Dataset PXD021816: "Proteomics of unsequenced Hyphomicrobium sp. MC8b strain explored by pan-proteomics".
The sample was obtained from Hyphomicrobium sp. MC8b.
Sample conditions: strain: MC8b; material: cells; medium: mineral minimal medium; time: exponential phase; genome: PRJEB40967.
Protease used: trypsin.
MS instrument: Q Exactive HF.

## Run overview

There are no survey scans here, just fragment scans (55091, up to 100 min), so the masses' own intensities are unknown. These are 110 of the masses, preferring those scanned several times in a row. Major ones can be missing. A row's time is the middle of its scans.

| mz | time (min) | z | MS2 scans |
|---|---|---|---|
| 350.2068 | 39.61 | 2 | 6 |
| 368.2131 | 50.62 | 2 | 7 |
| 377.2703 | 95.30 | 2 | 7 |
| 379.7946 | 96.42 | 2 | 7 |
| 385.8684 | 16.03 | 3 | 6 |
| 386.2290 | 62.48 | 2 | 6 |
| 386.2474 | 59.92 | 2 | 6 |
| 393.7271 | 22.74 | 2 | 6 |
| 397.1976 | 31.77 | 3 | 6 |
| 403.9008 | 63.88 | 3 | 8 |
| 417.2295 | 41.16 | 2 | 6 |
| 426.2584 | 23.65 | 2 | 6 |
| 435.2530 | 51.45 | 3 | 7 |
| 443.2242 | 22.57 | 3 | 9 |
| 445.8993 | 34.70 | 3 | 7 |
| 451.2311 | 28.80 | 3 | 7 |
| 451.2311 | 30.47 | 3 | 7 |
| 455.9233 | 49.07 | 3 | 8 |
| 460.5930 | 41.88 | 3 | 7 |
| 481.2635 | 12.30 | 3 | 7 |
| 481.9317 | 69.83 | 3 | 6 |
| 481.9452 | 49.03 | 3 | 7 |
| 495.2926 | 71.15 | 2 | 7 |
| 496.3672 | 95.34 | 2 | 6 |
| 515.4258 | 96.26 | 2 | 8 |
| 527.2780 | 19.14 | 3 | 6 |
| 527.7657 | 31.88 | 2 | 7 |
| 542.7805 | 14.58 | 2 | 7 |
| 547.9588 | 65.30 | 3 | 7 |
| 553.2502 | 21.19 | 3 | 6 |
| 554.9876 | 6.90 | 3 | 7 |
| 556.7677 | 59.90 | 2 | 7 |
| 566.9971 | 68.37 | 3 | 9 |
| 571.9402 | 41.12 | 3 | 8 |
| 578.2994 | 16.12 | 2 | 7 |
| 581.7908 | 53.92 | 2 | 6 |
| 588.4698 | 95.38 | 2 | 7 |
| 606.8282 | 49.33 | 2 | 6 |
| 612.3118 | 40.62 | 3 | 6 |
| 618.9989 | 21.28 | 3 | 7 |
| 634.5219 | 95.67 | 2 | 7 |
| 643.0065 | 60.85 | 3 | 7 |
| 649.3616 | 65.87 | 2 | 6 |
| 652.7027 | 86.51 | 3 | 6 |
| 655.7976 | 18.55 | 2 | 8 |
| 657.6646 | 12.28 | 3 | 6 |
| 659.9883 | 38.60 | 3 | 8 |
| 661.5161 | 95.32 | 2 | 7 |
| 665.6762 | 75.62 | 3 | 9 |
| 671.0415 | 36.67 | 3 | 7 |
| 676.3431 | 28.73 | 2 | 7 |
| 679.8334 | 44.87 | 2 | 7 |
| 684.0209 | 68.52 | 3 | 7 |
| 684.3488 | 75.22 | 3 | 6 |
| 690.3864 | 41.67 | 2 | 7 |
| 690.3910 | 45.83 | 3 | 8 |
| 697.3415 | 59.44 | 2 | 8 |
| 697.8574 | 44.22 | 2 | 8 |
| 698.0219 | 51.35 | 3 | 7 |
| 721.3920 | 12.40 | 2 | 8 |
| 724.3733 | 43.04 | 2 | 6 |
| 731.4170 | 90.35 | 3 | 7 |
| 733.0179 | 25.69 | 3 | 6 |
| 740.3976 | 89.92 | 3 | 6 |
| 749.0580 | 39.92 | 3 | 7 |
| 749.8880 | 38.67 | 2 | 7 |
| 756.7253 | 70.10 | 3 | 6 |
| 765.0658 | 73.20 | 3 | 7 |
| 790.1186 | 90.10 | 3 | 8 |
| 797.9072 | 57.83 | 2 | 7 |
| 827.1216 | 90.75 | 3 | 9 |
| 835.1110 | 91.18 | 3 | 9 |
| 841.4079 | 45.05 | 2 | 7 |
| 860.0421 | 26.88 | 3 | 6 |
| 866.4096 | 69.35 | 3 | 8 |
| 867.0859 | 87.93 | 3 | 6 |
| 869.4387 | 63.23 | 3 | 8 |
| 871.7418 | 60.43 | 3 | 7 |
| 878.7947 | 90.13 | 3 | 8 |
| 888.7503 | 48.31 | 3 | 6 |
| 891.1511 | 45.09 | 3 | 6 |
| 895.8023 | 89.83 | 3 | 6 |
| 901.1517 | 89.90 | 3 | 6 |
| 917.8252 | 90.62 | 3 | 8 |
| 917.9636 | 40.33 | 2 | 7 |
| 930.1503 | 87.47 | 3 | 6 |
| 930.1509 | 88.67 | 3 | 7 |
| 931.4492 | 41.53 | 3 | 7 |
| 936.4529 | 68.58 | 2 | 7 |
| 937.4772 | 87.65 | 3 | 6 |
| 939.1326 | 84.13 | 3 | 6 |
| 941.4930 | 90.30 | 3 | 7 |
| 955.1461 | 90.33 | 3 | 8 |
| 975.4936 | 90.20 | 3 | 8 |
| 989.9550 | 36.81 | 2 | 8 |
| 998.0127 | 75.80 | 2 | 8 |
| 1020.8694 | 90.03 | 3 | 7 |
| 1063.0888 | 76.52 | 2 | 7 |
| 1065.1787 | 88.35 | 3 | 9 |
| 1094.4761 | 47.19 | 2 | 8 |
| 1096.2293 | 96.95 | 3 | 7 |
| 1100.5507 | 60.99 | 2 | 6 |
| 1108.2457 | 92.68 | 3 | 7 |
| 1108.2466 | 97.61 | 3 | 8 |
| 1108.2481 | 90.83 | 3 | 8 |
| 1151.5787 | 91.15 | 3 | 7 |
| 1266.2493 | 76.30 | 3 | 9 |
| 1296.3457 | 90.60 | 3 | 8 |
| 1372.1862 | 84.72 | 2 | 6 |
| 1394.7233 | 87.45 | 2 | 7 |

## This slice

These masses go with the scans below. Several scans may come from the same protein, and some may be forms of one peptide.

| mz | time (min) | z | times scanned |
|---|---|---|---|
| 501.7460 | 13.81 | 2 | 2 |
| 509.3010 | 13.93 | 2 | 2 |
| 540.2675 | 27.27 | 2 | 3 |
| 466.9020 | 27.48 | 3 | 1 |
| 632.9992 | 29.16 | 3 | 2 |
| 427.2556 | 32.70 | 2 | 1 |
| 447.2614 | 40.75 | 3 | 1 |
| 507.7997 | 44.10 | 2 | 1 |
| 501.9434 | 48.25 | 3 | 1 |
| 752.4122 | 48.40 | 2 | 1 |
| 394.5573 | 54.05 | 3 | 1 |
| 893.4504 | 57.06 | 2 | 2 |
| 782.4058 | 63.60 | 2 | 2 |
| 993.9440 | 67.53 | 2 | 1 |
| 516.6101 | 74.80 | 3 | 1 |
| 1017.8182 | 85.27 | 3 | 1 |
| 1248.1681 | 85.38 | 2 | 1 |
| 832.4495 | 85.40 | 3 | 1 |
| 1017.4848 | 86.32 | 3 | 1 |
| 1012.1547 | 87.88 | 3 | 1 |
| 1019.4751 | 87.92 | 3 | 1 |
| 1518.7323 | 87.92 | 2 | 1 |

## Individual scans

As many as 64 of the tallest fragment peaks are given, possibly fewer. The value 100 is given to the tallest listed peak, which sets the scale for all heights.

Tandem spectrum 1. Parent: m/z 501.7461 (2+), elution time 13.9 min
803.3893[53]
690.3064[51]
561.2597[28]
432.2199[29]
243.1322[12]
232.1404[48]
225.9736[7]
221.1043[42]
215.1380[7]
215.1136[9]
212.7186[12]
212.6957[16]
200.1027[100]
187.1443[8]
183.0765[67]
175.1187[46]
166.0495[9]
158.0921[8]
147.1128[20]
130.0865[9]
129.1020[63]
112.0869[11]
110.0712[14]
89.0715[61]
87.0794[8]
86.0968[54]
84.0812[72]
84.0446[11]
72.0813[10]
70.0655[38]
Rank 1: AQIEEAEGR (99%)
Peak annotations: 200.1027 b2, 183.0765 b2-NH3, 86.0968 imm(L/I), 803.3893 y7, 690.3064 y6, 232.1404 y2, 175.1187 y1, 432.2199 y4, 561.2597 y5, 243.1322 int(IE), 84.0446 imm(E-H2O), 112.0869 imm(R-NH3), 215.1136 y2-NH3, 158.0921 y1-NH3, 215.1380 int(IE-CO)

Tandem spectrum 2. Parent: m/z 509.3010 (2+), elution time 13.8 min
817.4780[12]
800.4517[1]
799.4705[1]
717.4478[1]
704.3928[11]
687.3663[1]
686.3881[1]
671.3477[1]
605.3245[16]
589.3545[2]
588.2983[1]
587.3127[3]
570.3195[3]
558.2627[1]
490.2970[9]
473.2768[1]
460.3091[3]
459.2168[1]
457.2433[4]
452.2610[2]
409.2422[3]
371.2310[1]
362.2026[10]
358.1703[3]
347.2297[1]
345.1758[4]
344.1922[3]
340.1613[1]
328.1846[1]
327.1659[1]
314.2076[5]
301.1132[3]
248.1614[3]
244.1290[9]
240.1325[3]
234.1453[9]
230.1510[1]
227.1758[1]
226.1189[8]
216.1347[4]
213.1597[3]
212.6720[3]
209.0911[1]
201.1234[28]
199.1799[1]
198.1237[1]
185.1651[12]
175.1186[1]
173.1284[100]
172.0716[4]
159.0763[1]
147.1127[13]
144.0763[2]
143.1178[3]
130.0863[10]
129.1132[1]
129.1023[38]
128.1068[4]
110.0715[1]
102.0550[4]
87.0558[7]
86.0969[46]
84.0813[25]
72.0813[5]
Rank 1: TVLVIETSR (55%)
Peak annotations: 173.1284 a2, 86.0969 imm(L/I), 201.1234 b2, 605.3245 y5, 185.1651 int(VL-CO), 817.4780 y7, 704.3928 y6, 314.2076 b3, 72.0813 imm(V), 102.0550 imm(E), 409.2422 y7 2+, 587.3127 y5-H2O, 213.1597 int(VL), 686.3881 y6-H2O, 588.2983 y5-NH3, 129.1132 imm(R), 800.4517 y7-NH3, 175.1186 y1, 687.3663 y6-NH3, 799.4705 y7-H2O

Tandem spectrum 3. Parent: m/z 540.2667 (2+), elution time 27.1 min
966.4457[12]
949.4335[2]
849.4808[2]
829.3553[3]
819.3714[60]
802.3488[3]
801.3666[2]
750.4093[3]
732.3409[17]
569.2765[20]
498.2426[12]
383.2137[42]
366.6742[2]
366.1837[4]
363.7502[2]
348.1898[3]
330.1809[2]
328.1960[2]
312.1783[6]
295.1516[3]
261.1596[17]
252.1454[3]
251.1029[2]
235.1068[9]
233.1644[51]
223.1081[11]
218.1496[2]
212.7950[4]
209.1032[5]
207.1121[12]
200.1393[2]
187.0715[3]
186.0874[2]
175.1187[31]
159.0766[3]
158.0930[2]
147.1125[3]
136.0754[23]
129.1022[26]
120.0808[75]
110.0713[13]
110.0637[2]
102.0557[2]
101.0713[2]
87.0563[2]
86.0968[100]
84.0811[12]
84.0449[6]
Rank 1: IFSYADAHR (99%)
Peak annotations: 86.0968 imm(L/I), 120.0808 imm(F), 819.3714 y7, 233.1644 a2, 383.2137 y3, 175.1187 y1, 136.0754 imm(Y), 569.2765 y5, 261.1596 b2, 732.3409 y6, 110.0713 imm(H), 207.1121 int(FS-CO), 966.4457 y8, 498.2426 y4, 223.1081 int(SY-CO), 235.1068 int(FS), 312.1783 y2, 209.1032 int(AH), 366.1837 y3-NH3, 295.1516 y2-NH3, 348.1898 b3, 159.0766 int(AD-CO), 802.3488 y7-NH3, 187.0715 int(AD), 158.0930 y1-NH3, 330.1809 b3-H2O, 801.3666 y7-H2O, 251.1029 int(SY), 366.6742 y6 2+

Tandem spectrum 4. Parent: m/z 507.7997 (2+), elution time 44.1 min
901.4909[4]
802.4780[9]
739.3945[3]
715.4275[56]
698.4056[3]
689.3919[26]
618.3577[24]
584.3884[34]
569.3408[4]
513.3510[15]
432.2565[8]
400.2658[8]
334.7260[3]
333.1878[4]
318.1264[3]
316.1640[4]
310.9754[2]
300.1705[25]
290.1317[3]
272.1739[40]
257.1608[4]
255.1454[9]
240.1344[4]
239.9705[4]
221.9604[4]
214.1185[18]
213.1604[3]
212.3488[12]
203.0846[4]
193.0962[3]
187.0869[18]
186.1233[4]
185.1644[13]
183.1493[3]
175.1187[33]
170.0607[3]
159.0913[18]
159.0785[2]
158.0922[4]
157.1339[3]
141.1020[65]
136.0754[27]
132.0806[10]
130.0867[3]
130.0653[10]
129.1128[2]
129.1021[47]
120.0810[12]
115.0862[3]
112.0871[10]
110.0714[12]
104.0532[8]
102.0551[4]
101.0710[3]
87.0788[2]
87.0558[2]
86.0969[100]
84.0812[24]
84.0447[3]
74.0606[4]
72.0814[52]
Rank 1: LWMALKPR (99%)
Peak annotations: 86.0969 imm(L/I), 715.4275 y6, 272.1739 y2, 584.3884 y5, 175.1187 y1, 300.1705 b2, 84.0812 imm(K-NH3), 159.0913 imm(W), 513.3510 y4, 112.0871 imm(R-NH3), 255.1454 y2-NH3, 400.2658 y3, 104.0532 imm(M), 158.0922 y1-NH3, 203.0846 int(MA), 290.1317 int(WM-CO), 318.1264 int(WM), 698.4056 y6-NH3, 129.1128 imm(R)

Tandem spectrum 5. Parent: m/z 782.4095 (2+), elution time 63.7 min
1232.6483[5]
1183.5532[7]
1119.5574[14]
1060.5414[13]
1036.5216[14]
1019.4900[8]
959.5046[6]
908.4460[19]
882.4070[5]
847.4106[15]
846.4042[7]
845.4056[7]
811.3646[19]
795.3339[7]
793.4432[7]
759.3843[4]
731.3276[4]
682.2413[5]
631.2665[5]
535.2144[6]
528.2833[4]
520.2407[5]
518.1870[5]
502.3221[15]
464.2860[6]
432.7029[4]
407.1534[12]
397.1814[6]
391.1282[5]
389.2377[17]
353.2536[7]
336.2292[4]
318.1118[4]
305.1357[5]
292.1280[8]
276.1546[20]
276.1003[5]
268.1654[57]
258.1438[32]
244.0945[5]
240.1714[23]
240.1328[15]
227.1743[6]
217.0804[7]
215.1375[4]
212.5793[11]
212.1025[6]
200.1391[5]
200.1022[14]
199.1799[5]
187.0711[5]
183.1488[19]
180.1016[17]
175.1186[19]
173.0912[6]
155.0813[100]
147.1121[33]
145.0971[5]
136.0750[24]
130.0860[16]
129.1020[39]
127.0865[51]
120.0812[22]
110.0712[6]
Rank 1: GPLLM[Oxidation]QDYQLLEK (99%)
Peak annotations: 155.0813 b2, 268.1654 b3, 127.0865 a2, 129.1020 y1-H2O, 147.1121 y1, 258.1438 y2-H2O, 136.0750 imm(Y), 240.1714 a3, 276.1546 y2, 389.2377 y3, 130.0860 y1-NH3, 502.3221 y4, 1036.5216 y8, 1119.5574 y9-CH4SO, 407.1534 int(QDY), 292.1280 int(YQ), 793.4432 y6, 1183.5532 y9, 464.2860 b5-CH4SO, 535.2144 int(QDYQ), 227.1743 int(LL), 199.1799 int(LL-CO), 520.2407 int(DYQL), 1232.6483 y10-CH4SO, 391.1282 int(M[Oxidation]QD), 276.1003 int(M[Oxidation]Q), 528.2833 b5

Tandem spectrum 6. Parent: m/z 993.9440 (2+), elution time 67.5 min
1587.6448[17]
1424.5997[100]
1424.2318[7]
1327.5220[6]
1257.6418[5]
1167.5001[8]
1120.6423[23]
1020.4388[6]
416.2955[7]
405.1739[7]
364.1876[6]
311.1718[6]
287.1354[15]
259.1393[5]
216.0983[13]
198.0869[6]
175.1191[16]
Rank 1: ASGALYPC[Carbamidomethyl]FETEEELDR (99%)
Peak annotations: 1424.5997 y11, 1587.6448 y12, 175.1191 y1, 287.1354 b4, 216.0983 b3, 1167.5001 y9, 1020.4388 y8, 1327.5220 y10, 198.0869 b3-H2O, 259.1393 a4

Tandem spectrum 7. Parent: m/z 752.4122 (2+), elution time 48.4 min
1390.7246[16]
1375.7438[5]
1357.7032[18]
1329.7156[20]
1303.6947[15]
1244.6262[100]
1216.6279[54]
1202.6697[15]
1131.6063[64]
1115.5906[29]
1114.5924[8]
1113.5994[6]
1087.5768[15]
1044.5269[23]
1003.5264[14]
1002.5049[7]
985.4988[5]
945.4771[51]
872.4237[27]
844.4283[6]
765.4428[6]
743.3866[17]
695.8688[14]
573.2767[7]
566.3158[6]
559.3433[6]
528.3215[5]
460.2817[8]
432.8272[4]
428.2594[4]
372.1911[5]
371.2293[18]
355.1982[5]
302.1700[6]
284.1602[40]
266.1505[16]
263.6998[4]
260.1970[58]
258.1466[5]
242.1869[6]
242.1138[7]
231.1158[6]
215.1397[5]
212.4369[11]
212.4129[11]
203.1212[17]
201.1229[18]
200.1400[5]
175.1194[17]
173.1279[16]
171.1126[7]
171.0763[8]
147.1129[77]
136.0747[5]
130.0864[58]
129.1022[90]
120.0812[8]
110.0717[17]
Rank 1: ISTAPGRFDVAELK (99%)
Peak annotations: 1244.6262 b12, 129.1022 y1-H2O, 147.1129 y1, 1131.6063 y10, 260.1970 y2, 130.0864 y1-NH3, 1216.6279 a12, 945.4771 b9, 284.1602 b3-H2O, 1115.5906 b11, 1329.7156 a13, 1357.7032 b13, 201.1229 b2, 371.2293 y3-H2O, 1390.7246 y13, 173.1279 a2, 1202.6697 y11, 1303.6947 y12, 695.8688 y13 2+, 1114.5924 y10-NH3, 460.2817 y4, 120.0812 imm(F), 171.1126 int(VA), 573.2767 int(PGRFD), 559.3433 y5, 242.1869 y2-H2O, 566.3158 y10 2+, 1113.5994 y10-H2O, 302.1700 b3, 355.1982 b4-H2O

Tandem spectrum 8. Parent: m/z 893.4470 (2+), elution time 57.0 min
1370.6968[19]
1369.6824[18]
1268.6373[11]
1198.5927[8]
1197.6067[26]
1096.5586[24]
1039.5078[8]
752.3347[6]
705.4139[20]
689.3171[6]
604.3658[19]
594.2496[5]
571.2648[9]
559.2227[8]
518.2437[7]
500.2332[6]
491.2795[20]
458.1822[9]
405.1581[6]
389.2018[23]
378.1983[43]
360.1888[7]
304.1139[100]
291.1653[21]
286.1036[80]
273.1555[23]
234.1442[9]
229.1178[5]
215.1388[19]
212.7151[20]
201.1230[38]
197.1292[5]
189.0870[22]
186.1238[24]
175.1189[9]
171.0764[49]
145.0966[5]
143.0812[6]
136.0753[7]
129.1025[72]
Rank 1: STDITATGGNYTLLSGKS (99%)
Peak annotations: 304.1139 b3, 286.1036 b3-H2O, 171.0764 b2-H2O, 378.1983 y4, 201.1230 int(LS), 1197.6067 y12, 186.1238 int(GK), 1096.5586 y11, 273.1555 y3-H2O, 189.0870 b2, 291.1653 y3, 705.4139 y7, 491.2795 y5, 604.3658 y6, 215.1388 int(IT), 1370.6968 y14 13C, 1369.6824 y14, 1268.6373 y13, 234.1442 y2, 571.2648 b6-H2O, 518.2437 b5, 360.1888 y4-H2O, 136.0753 imm(Y), 500.2332 b5-H2O, 229.1178 int(DI), 197.1292 int(IT-H2O)

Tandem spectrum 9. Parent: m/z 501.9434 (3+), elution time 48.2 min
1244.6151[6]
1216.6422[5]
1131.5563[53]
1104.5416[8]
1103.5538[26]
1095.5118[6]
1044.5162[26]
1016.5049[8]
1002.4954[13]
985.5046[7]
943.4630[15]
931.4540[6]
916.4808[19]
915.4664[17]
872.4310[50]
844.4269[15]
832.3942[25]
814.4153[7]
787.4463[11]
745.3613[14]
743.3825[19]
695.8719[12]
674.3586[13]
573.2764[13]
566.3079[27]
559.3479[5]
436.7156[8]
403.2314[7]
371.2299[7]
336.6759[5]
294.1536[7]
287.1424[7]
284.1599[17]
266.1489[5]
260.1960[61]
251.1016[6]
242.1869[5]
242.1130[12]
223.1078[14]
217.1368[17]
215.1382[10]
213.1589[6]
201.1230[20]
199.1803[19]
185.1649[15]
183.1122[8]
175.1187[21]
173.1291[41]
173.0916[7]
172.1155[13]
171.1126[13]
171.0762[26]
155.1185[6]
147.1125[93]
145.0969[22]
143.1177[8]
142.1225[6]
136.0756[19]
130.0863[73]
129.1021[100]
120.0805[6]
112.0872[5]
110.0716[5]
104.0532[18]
Same neutral mass as scan 7, in a different charge state and at about the same time. Recurring here: that scan's b2, b12, y1, y2, y5, y10 2+ and y13 2+.
Rank 1: ISTAPGRFDVAELK (99%)
Peak annotations: 129.1021 y1-H2O, 147.1125 y1, 130.0863 y1-NH3, 260.1960 y2, 173.1291 a2, 566.3079 y10 2+, 201.1230 b2, 284.1599 b3-H2O, 573.2764 int(PGRFD), 674.3586 y6, 695.8719 y13 2+, 183.1122 b2-H2O, 371.2299 y3-H2O, 120.0805 imm(F), 1244.6151 b12, 559.3479 y5, 112.0872 imm(R-NH3), 242.1869 y2-H2O

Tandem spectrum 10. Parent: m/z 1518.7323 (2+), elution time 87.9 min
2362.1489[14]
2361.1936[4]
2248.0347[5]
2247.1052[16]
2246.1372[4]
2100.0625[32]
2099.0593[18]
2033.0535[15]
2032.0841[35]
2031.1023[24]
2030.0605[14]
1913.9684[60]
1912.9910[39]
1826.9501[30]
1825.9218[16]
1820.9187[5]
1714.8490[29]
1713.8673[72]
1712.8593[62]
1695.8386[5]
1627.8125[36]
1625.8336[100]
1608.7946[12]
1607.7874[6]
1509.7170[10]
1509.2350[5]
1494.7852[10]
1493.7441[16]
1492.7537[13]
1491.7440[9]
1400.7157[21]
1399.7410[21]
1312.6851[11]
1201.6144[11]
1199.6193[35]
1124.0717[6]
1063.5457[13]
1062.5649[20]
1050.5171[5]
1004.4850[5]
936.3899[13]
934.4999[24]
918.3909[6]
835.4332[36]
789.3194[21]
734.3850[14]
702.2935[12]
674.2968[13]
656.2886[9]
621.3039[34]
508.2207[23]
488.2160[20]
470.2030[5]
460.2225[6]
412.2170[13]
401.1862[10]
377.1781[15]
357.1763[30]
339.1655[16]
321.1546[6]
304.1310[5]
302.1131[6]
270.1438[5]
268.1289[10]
Rank 1: SPTAMWDFWSLSPESLHQVTILMSDR at M+2 (99%)
Peak annotations: 1625.8336 y14, 1713.8673 y15 13C, 1712.8593 y15, 1912.9910 y17, 835.4332 y7, 1199.6193 y10, 621.3039 y5, 2100.0625 y18 13C, 357.1763 b4, 934.4999 y8, 508.2207 y4, 1399.7410 y12, 789.3194 b7, 488.2160 b5, 1062.5649 y9, 2099.0593 y18, 1825.9218 y16, 339.1655 b4-H2O, 377.1781 y3, 734.3850 y6, 936.3899 b8, 674.2968 b6, 1608.7946 y14-NH3, 702.2935 int(PTAMWD), 1312.6851 y11, 401.1862 int(PTAM), 268.1289 b3-H2O, 656.2886 b6-H2O, 460.2225 a5, 918.3909 b8-H2O, 302.1131 int(WD), 270.1438 int(PTA), 1509.2350 p-NH3 2+, 1695.8386 y15-NH3, 470.2030 b5-H2O, 304.1310 int(TAM), 2246.1372 y19

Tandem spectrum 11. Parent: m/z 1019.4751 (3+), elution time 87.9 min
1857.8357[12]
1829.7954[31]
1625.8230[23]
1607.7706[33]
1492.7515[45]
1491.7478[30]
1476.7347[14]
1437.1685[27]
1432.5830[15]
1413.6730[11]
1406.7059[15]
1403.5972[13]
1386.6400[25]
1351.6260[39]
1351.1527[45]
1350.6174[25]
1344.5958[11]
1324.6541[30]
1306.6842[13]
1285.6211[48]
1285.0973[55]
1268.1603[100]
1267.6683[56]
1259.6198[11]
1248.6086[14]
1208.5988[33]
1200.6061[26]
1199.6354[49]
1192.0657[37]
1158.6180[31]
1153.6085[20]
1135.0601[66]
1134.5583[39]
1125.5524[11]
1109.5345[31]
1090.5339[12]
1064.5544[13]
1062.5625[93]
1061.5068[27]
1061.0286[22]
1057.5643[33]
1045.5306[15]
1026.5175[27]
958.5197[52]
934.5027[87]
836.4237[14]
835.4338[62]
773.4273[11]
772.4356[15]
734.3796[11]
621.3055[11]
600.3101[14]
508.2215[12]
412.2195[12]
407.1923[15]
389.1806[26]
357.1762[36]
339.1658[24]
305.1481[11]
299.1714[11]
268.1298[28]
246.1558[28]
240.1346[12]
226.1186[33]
Rank 1: unknown

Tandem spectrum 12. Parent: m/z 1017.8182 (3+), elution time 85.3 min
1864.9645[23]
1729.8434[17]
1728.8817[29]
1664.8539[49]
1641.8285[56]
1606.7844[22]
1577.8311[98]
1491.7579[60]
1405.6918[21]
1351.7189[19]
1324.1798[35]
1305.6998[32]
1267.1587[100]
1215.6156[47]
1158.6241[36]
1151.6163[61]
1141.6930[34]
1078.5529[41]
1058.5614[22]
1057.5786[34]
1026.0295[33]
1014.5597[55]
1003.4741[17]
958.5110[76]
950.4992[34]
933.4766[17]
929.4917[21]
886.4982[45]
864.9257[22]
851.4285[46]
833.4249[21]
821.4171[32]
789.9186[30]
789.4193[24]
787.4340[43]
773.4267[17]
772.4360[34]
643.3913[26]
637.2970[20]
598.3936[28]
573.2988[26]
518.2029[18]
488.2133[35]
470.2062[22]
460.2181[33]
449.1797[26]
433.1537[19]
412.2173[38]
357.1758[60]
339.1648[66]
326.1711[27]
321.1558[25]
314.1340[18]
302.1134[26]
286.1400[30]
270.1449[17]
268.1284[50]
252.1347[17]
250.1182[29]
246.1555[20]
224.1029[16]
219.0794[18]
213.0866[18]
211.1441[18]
Rank 1: SPTAMWDFWSLSPESLHQVTILM[Oxidation]SDR at M+1 (90%)
Peak annotations: 1577.8311 y14-CH4SO, 339.1648 b4-H2O, 1151.6163 y10-CH4SO, 357.1758 b4, 1641.8285 y14, 1014.5597 y9-CH4SO, 268.1284 b3-H2O, 1664.8539 y15-CH4SO, 1215.6156 y10, 851.4285 y7, 886.4982 y8-CH4SO, 787.4340 y7-CH4SO, 1078.5529 y9, 488.2133 b5, 950.4992 y8, 460.2181 y4-CH4SO, 821.4171 y14 2+, 286.1400 b3, 789.9186 y14-CH4SO 2+ 13C, 573.2988 y5-CH4SO, 449.1797 int(WDF), 789.4193 y14-CH4SO 2+, 1864.9645 y17-CH4SO, 470.2062 b5-H2O, 864.9257 y15 2+, 833.4249 y7-H2O, 637.2970 y5, 433.1537 int(MWD), 314.1340 int(SPE), 933.4766 y8-NH3, 270.1449 int(PTA), 252.1347 int(PTA-H2O)

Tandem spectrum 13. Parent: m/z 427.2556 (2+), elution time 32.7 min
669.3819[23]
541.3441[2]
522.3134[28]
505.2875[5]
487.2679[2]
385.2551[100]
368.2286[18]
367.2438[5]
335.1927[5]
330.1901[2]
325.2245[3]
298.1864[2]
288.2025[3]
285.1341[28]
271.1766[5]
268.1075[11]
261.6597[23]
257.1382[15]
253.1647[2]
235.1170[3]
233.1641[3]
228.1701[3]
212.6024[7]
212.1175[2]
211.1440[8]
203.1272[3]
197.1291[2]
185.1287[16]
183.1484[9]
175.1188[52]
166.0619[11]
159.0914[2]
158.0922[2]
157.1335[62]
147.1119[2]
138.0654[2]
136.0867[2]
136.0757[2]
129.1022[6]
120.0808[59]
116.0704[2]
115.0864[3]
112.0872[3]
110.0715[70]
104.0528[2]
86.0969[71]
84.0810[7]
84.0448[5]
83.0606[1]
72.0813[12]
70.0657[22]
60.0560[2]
Rank 1: ALFHPLR (98%)
Peak annotations: 385.2551 y3, 86.0969 imm(L/I), 110.0715 imm(H), 157.1335 a2, 120.0808 imm(F), 175.1188 y1, 522.3134 y4, 285.1341 int(FH), 261.6597 y4 2+, 669.3819 y5, 70.0657 imm(P), 368.2286 y3-NH3, 185.1287 b2, 257.1382 int(FH-CO), 183.1484 int(PL-CO), 211.1440 int(PL), 335.1927 y5 2+, 367.2438 y3-H2O, 505.2875 y4-NH3, 271.1766 y2-NH3, 235.1170 int(HP), 288.2025 y2, 112.0872 imm(R-NH3), 158.0922 y1-NH3

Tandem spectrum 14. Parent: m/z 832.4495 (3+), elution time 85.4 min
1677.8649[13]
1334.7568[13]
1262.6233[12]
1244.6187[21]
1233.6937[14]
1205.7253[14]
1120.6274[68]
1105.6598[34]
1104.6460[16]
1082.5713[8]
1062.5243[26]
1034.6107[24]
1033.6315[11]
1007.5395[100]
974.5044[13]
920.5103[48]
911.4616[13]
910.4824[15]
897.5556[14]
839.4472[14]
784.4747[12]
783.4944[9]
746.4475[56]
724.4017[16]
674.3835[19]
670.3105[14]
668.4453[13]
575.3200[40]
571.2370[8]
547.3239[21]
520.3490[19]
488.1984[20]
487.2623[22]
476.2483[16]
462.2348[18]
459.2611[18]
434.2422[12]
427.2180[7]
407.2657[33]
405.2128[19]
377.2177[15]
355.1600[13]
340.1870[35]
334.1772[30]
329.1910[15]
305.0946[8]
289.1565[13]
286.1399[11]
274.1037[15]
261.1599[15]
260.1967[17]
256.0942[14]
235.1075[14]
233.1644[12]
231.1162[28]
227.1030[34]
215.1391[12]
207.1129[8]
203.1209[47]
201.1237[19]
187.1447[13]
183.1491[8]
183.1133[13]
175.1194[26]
Rank 1: no confident match

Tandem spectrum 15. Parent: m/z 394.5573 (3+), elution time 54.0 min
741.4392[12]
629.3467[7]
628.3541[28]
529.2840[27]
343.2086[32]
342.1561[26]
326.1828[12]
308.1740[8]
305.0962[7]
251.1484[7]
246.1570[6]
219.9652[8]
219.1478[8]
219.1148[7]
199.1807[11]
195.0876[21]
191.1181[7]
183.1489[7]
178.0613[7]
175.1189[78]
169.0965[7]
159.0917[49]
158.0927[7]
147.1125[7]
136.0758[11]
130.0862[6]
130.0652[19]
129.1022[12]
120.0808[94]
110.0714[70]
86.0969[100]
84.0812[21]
Rank 1: VFGHLVWPAR (95%)
Peak annotations: 86.0969 imm(L/I), 120.0808 imm(F), 175.1189 y1, 110.0714 imm(H), 159.0917 imm(W), 343.2086 y3, 628.3541 y5, 529.2840 y4, 342.1561 int(FGH), 195.0876 int(GH), 326.1828 y3-NH3, 741.4392 y6, 308.1740 int(GHL), 219.1478 a2, 169.0965 int(PA), 251.1484 int(HL), 158.0927 y1-NH3, 246.1570 y2

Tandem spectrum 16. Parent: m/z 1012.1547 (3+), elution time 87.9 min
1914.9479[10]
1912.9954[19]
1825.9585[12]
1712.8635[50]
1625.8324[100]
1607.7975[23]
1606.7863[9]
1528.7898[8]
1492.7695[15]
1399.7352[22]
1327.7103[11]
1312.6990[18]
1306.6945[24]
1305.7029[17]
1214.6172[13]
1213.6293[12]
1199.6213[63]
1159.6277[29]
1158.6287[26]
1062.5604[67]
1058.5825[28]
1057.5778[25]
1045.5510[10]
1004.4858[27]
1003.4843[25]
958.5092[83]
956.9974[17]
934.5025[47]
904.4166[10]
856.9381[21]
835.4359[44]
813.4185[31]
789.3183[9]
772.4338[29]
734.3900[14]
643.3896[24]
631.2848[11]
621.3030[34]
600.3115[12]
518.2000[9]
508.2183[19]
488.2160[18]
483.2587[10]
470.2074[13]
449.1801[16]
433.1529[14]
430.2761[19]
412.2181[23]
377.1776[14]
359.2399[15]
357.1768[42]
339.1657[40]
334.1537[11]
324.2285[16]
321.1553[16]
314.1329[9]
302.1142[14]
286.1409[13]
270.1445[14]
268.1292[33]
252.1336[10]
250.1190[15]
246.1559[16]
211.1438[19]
Rank 1: SPTAMWDFWSLSPESLHQVTILMSDR (99%)
Peak annotations: 1625.8324 y14, 1062.5604 y9, 1199.6213 y10, 1712.8635 y15, 934.5025 y8, 835.4359 y7, 357.1768 b4, 339.1657 b4-H2O, 621.3030 y5, 268.1292 b3-H2O, 813.4185 y14 2+, 1399.7352 y12, 856.9381 y15 2+, 1912.9954 y17, 508.2183 y4, 1312.6990 y11, 488.2160 b5, 956.9974 y17 2+, 449.1801 int(WDF), 734.3900 y6, 270.1445 int(PTA), 433.1529 int(MWD), 377.1776 y3, 302.1142 int(WD), 286.1409 b3, 470.2074 b5-H2O, 600.3115 y10 2+, 1825.9585 y16, 334.1537 int(FW), 252.1336 int(PTA-H2O), 789.3183 b7, 314.1329 int(SPE), 1528.7898 y13

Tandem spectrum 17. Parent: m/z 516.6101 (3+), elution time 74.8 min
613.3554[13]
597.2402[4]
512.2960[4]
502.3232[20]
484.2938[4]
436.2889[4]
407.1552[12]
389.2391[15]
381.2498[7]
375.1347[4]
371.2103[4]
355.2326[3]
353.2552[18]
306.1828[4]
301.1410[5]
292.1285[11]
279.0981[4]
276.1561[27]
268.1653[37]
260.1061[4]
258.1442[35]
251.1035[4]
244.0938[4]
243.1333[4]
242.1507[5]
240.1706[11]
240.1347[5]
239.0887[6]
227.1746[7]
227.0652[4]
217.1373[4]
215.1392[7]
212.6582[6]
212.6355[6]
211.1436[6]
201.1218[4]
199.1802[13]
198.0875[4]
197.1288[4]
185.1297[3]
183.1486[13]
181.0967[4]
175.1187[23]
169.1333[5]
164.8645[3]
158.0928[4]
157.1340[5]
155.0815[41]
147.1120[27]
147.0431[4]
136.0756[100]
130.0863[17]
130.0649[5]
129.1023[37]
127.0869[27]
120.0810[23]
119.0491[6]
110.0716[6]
Against scan 5, the neutral mass is about 16.00 Da lighter. The peaks in common include that scan's b2, b3, y1, y2, y3 and y4.
Rank 1: GPLLMQDYQLLEK (99%)
Peak annotations: 136.0756 imm(Y), 155.0815 b2, 129.1023 y1-H2O, 268.1653 b3, 258.1442 y2-H2O, 276.1561 y2, 127.0869 a2, 147.1120 y1, 502.3232 y4, 353.2552 a4, 130.0863 y1-NH3, 389.2391 y3, 613.3554 y5-NH3, 199.1802 int(LL-CO), 183.1486 int(PL-CO), 407.1552 int(QDY), 240.1706 a3, 292.1285 int(YQ), 227.1746 int(LL), 215.1392 int(LE-CO), 381.2498 b4, 211.1436 int(PL), 242.1507 int(QL), 251.1035 int(DY-CO), 244.0938 int(QD), 279.0981 int(DY), 243.1333 int(LE), 375.1347 int(MQD), 260.1061 int(MQ), 355.2326 int(QLL)

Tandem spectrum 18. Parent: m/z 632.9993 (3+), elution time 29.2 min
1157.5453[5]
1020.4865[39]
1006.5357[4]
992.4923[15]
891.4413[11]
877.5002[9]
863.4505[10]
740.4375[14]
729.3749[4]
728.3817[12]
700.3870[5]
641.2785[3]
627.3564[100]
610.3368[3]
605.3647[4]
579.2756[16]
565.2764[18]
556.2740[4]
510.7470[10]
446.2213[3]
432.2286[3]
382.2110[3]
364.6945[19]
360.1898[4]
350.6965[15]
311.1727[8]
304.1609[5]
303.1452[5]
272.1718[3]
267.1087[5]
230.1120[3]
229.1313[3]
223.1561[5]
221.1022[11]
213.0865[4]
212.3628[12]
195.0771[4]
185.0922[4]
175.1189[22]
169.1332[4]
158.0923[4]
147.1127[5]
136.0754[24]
Rank 1: YRLGTHYEHLPVN[Deamidated]APK at M+1 (35%)
Peak annotations: 1020.4865 b8, 136.0754 imm(Y), 364.6945 b6 2+, 579.2756 b9 2+, 992.4923 a8, 728.3817 b6, 891.4413 b7, 863.4505 a7, 510.7470 b8 2+, 147.1127 y1, 1157.5453 b9, 700.3870 a6, 303.1452 b2-NH3, 446.2213 b7 2+

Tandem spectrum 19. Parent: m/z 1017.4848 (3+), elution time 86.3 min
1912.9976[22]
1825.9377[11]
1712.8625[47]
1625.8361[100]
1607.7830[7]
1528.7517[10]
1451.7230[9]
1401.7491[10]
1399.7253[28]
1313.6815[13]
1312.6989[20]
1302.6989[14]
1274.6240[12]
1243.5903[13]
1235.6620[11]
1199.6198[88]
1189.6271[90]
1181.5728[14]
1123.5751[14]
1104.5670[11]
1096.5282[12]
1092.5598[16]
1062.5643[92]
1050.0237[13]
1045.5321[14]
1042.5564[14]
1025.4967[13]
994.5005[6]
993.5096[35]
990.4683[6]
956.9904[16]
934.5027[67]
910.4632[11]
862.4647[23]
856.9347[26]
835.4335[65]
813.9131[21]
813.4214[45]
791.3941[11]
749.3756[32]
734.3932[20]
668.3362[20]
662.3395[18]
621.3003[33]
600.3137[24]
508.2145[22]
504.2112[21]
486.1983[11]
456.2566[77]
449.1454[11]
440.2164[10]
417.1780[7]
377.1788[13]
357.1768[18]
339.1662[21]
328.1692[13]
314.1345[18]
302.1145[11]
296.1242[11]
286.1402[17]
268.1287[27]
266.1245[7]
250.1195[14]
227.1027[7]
Relative to scan 16, this peptide measures about 15.99 Da heavier. The peaks in common include scan 16's y12, y14, y14 2+, y15, y15 2+, y16, y17 and y17 2+. Moved by the same mass: scan 16's b5 to 504.2112.
Rank 1: SPTAM[Oxidation]WDFWSLSPESLHQVTILMSDR (99%)
Peak annotations: 1625.8361 y14, 1062.5643 y9, 1199.6198 y10, 934.5027 y8, 835.4335 y7, 1712.8625 y15, 813.4214 y14 2+, 621.3003 y5, 1399.7253 y12, 268.1287 b3-H2O, 856.9347 y15 2+, 600.3137 y10 2+, 508.2145 y4, 1912.9976 y17, 339.1662 b4-H2O, 504.2112 b5, 734.3932 y6, 1312.6989 y11, 357.1768 b4, 314.1345 int(SPE), 286.1402 b3, 956.9904 y17 2+, 1045.5321 y9-NH3, 1123.5751 y19 2+, 377.1788 y3, 1050.0237 y18 2+, 296.1242 int(SPE-H2O), 486.1983 b5-H2O, 449.1454 int(M[Oxidation]WD), 1825.9377 y16, 302.1145 int(WD), 440.2164 b5-CH4SO, 1528.7517 y13, 227.1027 int(PE), 417.1780 int(PTAM[Oxidation]), 266.1245 int(HQ)

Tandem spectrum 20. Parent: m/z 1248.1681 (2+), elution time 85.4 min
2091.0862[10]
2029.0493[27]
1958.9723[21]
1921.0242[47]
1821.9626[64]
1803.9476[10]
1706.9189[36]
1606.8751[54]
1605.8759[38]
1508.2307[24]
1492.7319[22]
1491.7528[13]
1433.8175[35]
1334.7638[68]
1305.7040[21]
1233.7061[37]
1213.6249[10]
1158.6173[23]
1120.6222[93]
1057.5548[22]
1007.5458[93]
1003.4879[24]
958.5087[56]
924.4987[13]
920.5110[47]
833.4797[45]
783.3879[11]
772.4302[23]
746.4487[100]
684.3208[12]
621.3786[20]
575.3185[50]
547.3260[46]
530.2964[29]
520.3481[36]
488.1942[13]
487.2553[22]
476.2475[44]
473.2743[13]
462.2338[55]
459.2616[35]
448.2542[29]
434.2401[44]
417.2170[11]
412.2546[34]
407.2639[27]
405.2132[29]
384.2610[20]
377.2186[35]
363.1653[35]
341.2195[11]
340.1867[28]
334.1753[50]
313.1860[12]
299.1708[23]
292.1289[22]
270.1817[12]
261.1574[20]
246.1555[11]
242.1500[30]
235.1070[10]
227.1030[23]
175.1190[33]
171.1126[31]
Rank 1: no confident match

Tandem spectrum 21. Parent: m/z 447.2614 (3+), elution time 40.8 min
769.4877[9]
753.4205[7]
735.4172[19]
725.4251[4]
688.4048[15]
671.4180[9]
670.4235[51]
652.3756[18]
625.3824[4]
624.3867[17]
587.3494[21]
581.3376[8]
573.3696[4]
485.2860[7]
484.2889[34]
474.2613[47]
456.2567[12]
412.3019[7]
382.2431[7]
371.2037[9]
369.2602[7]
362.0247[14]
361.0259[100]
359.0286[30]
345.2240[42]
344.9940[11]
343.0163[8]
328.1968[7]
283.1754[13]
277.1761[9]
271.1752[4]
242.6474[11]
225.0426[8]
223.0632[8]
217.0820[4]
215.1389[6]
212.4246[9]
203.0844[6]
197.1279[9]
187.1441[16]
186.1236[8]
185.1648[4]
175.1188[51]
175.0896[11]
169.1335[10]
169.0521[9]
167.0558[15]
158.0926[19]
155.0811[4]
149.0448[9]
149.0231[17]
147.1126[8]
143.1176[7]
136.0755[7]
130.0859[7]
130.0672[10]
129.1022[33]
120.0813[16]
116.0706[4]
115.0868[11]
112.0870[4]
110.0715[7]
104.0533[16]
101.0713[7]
Rank 1: LVRDPATLEGLR (99%)
Peak annotations: 175.1188 y1, 474.2613 y4, 345.2240 y3, 484.2889 b4, 587.3494 y5, 735.4172 b7-H2O, 158.0926 y1-NH3, 652.3756 b6, 456.2567 y4-H2O, 242.6474 b4 2+, 371.2037 int(VRD), 581.3376 b5, 753.4205 b7, 369.2602 b3, 328.1968 y3-NH3, 112.0870 imm(R-NH3), 185.1648 a2, 271.1752 y2-NH3, 725.4251 a7

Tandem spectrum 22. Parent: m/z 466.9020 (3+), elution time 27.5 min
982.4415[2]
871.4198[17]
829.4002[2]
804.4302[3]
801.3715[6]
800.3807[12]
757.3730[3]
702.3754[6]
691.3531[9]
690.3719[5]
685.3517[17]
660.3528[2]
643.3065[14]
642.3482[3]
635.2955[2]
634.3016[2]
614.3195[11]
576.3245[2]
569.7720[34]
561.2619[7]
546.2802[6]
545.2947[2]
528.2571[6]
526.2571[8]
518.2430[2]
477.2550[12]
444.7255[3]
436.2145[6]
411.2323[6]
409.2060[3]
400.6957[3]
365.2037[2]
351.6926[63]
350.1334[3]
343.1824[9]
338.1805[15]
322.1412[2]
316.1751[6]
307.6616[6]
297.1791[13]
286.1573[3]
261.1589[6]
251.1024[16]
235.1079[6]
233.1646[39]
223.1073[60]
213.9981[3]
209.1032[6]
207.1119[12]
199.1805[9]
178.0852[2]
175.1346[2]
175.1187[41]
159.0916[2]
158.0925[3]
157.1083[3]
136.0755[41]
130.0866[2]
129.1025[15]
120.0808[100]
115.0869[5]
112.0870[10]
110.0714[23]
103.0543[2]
Relative to scan 3, this peptide measures about 319.17 Da heavier. The peaks in common include that scan's b2 and y1. Moved by the same mass, divided by the ion's charge: scan 3's y3 to 702.3754 (y5 here), y6 2+ to 526.2571 (y8 2+ here).
Rank 1: IFSYADAHRYR (99%)
Peak annotations: 120.0808 imm(F), 351.6926 y5 2+, 223.1073 int(SY-CO), 175.1187 y1, 136.0755 imm(Y), 233.1646 a2, 569.7720 y9 2+, 110.0714 imm(H), 685.3517 y5-NH3, 871.4198 y7-NH3, 251.1024 int(SY), 338.1805 y2, 643.3065 y10 2+, 477.2550 y3-NH3, 207.1119 int(FS-CO), 800.3807 y6-NH3, 614.3195 y4-NH3, 112.0870 imm(R-NH3), 343.1824 y5-NH3 2+, 526.2571 y8 2+, 561.2619 y9-NH3 2+, 261.1589 b2, 209.1032 int(AH), 235.1079 int(FS), 307.6616 y4-NH3 2+, 436.2145 y7-NH3 2+, 702.3754 y5, 316.1751 y4 2+, 157.1083 y1-H2O, 400.6957 y6-NH3 2+, 350.1334 int(YAD), 444.7255 y7 2+, 409.2060 y6 2+, 158.0925 y1-NH3, 634.3016 y10-H2O 2+, 365.2037 int(AHR), 322.1412 int(SYA)

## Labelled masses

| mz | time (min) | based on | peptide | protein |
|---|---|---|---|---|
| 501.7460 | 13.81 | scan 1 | AQIEEAEGR | - |
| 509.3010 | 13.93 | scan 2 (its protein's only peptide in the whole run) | TVLVIETSR (uncertain) | Uncharacterized protein (N0B5E5), if the peptide is right (rests on one peptide) |
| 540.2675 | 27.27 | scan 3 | IFSYADAHR | catalase (A0A1I7MYH2) |
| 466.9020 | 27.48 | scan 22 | IFSYADAHRYR | catalase (A0A1I7MYH2) |
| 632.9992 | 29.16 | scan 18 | YRLGTHYEHLPVN[Deamidated]APK at M+1 (only a guess) | catalase (A0A1I7MYH2), if the peptide is right |
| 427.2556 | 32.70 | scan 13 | ALFHPLR | gltX |
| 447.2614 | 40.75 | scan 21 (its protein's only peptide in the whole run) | LVRDPATLEGLR | PTS IIA-like nitrogen-regulatory protein PtsN (A0A1I7MUA7) (rests on one peptide) |
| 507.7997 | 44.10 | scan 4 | LWMALKPR | - |
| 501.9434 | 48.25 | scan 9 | ISTAPGRFDVAELK | gltX |
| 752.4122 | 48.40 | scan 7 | ISTAPGRFDVAELK | gltX |
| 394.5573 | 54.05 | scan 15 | VFGHLVWPAR | - |
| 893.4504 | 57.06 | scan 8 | STDITATGGNYTLLSGKS | - |
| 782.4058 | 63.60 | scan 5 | GPLLM[Oxidation]QDYQLLEK | catalase (A0A1I7MYH2) |
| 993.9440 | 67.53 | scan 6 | ASGALYPC[Carbamidomethyl]FETEEELDR | gltX |
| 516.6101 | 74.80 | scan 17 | GPLLMQDYQLLEK | catalase (A0A1I7MYH2) |
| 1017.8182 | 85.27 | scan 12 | SPTAMWDFWSLSPESLHQVTILM[Oxidation]SDR at M+1 | catalase (A0A1I7MYH2) |
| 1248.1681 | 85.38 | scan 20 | no label | - |
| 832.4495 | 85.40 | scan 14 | no label | - |
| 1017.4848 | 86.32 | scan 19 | SPTAM[Oxidation]WDFWSLSPESLHQVTILMSDR | catalase (A0A1I7MYH2) |
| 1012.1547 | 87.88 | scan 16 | SPTAMWDFWSLSPESLHQVTILMSDR | catalase (A0A1I7MYH2) |
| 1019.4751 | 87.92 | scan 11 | no label | - |
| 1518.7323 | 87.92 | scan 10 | SPTAMWDFWSLSPESLHQVTILMSDR at M+2 | catalase (A0A1I7MYH2) |

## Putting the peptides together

- Scans 3, 5, 10, 12, 16, 17, 19 and 22: 4 peptides of catalase (SAMN04488557_0766, A0A1I7MYH2, Hyphomicrobium facile). These scans cover residues 27-39, 156-181 and 333-343 of its 501 residues. Scan 18 may belong here too.
- Scans 6, 7, 9 and 13: 3 peptides of Glutamate--tRNA ligase (gltX, A0A1I7NWT8, Hyphomicrobium facile). These scans cover residues 90-106, 305-318 and 417-423 of its 456 residues.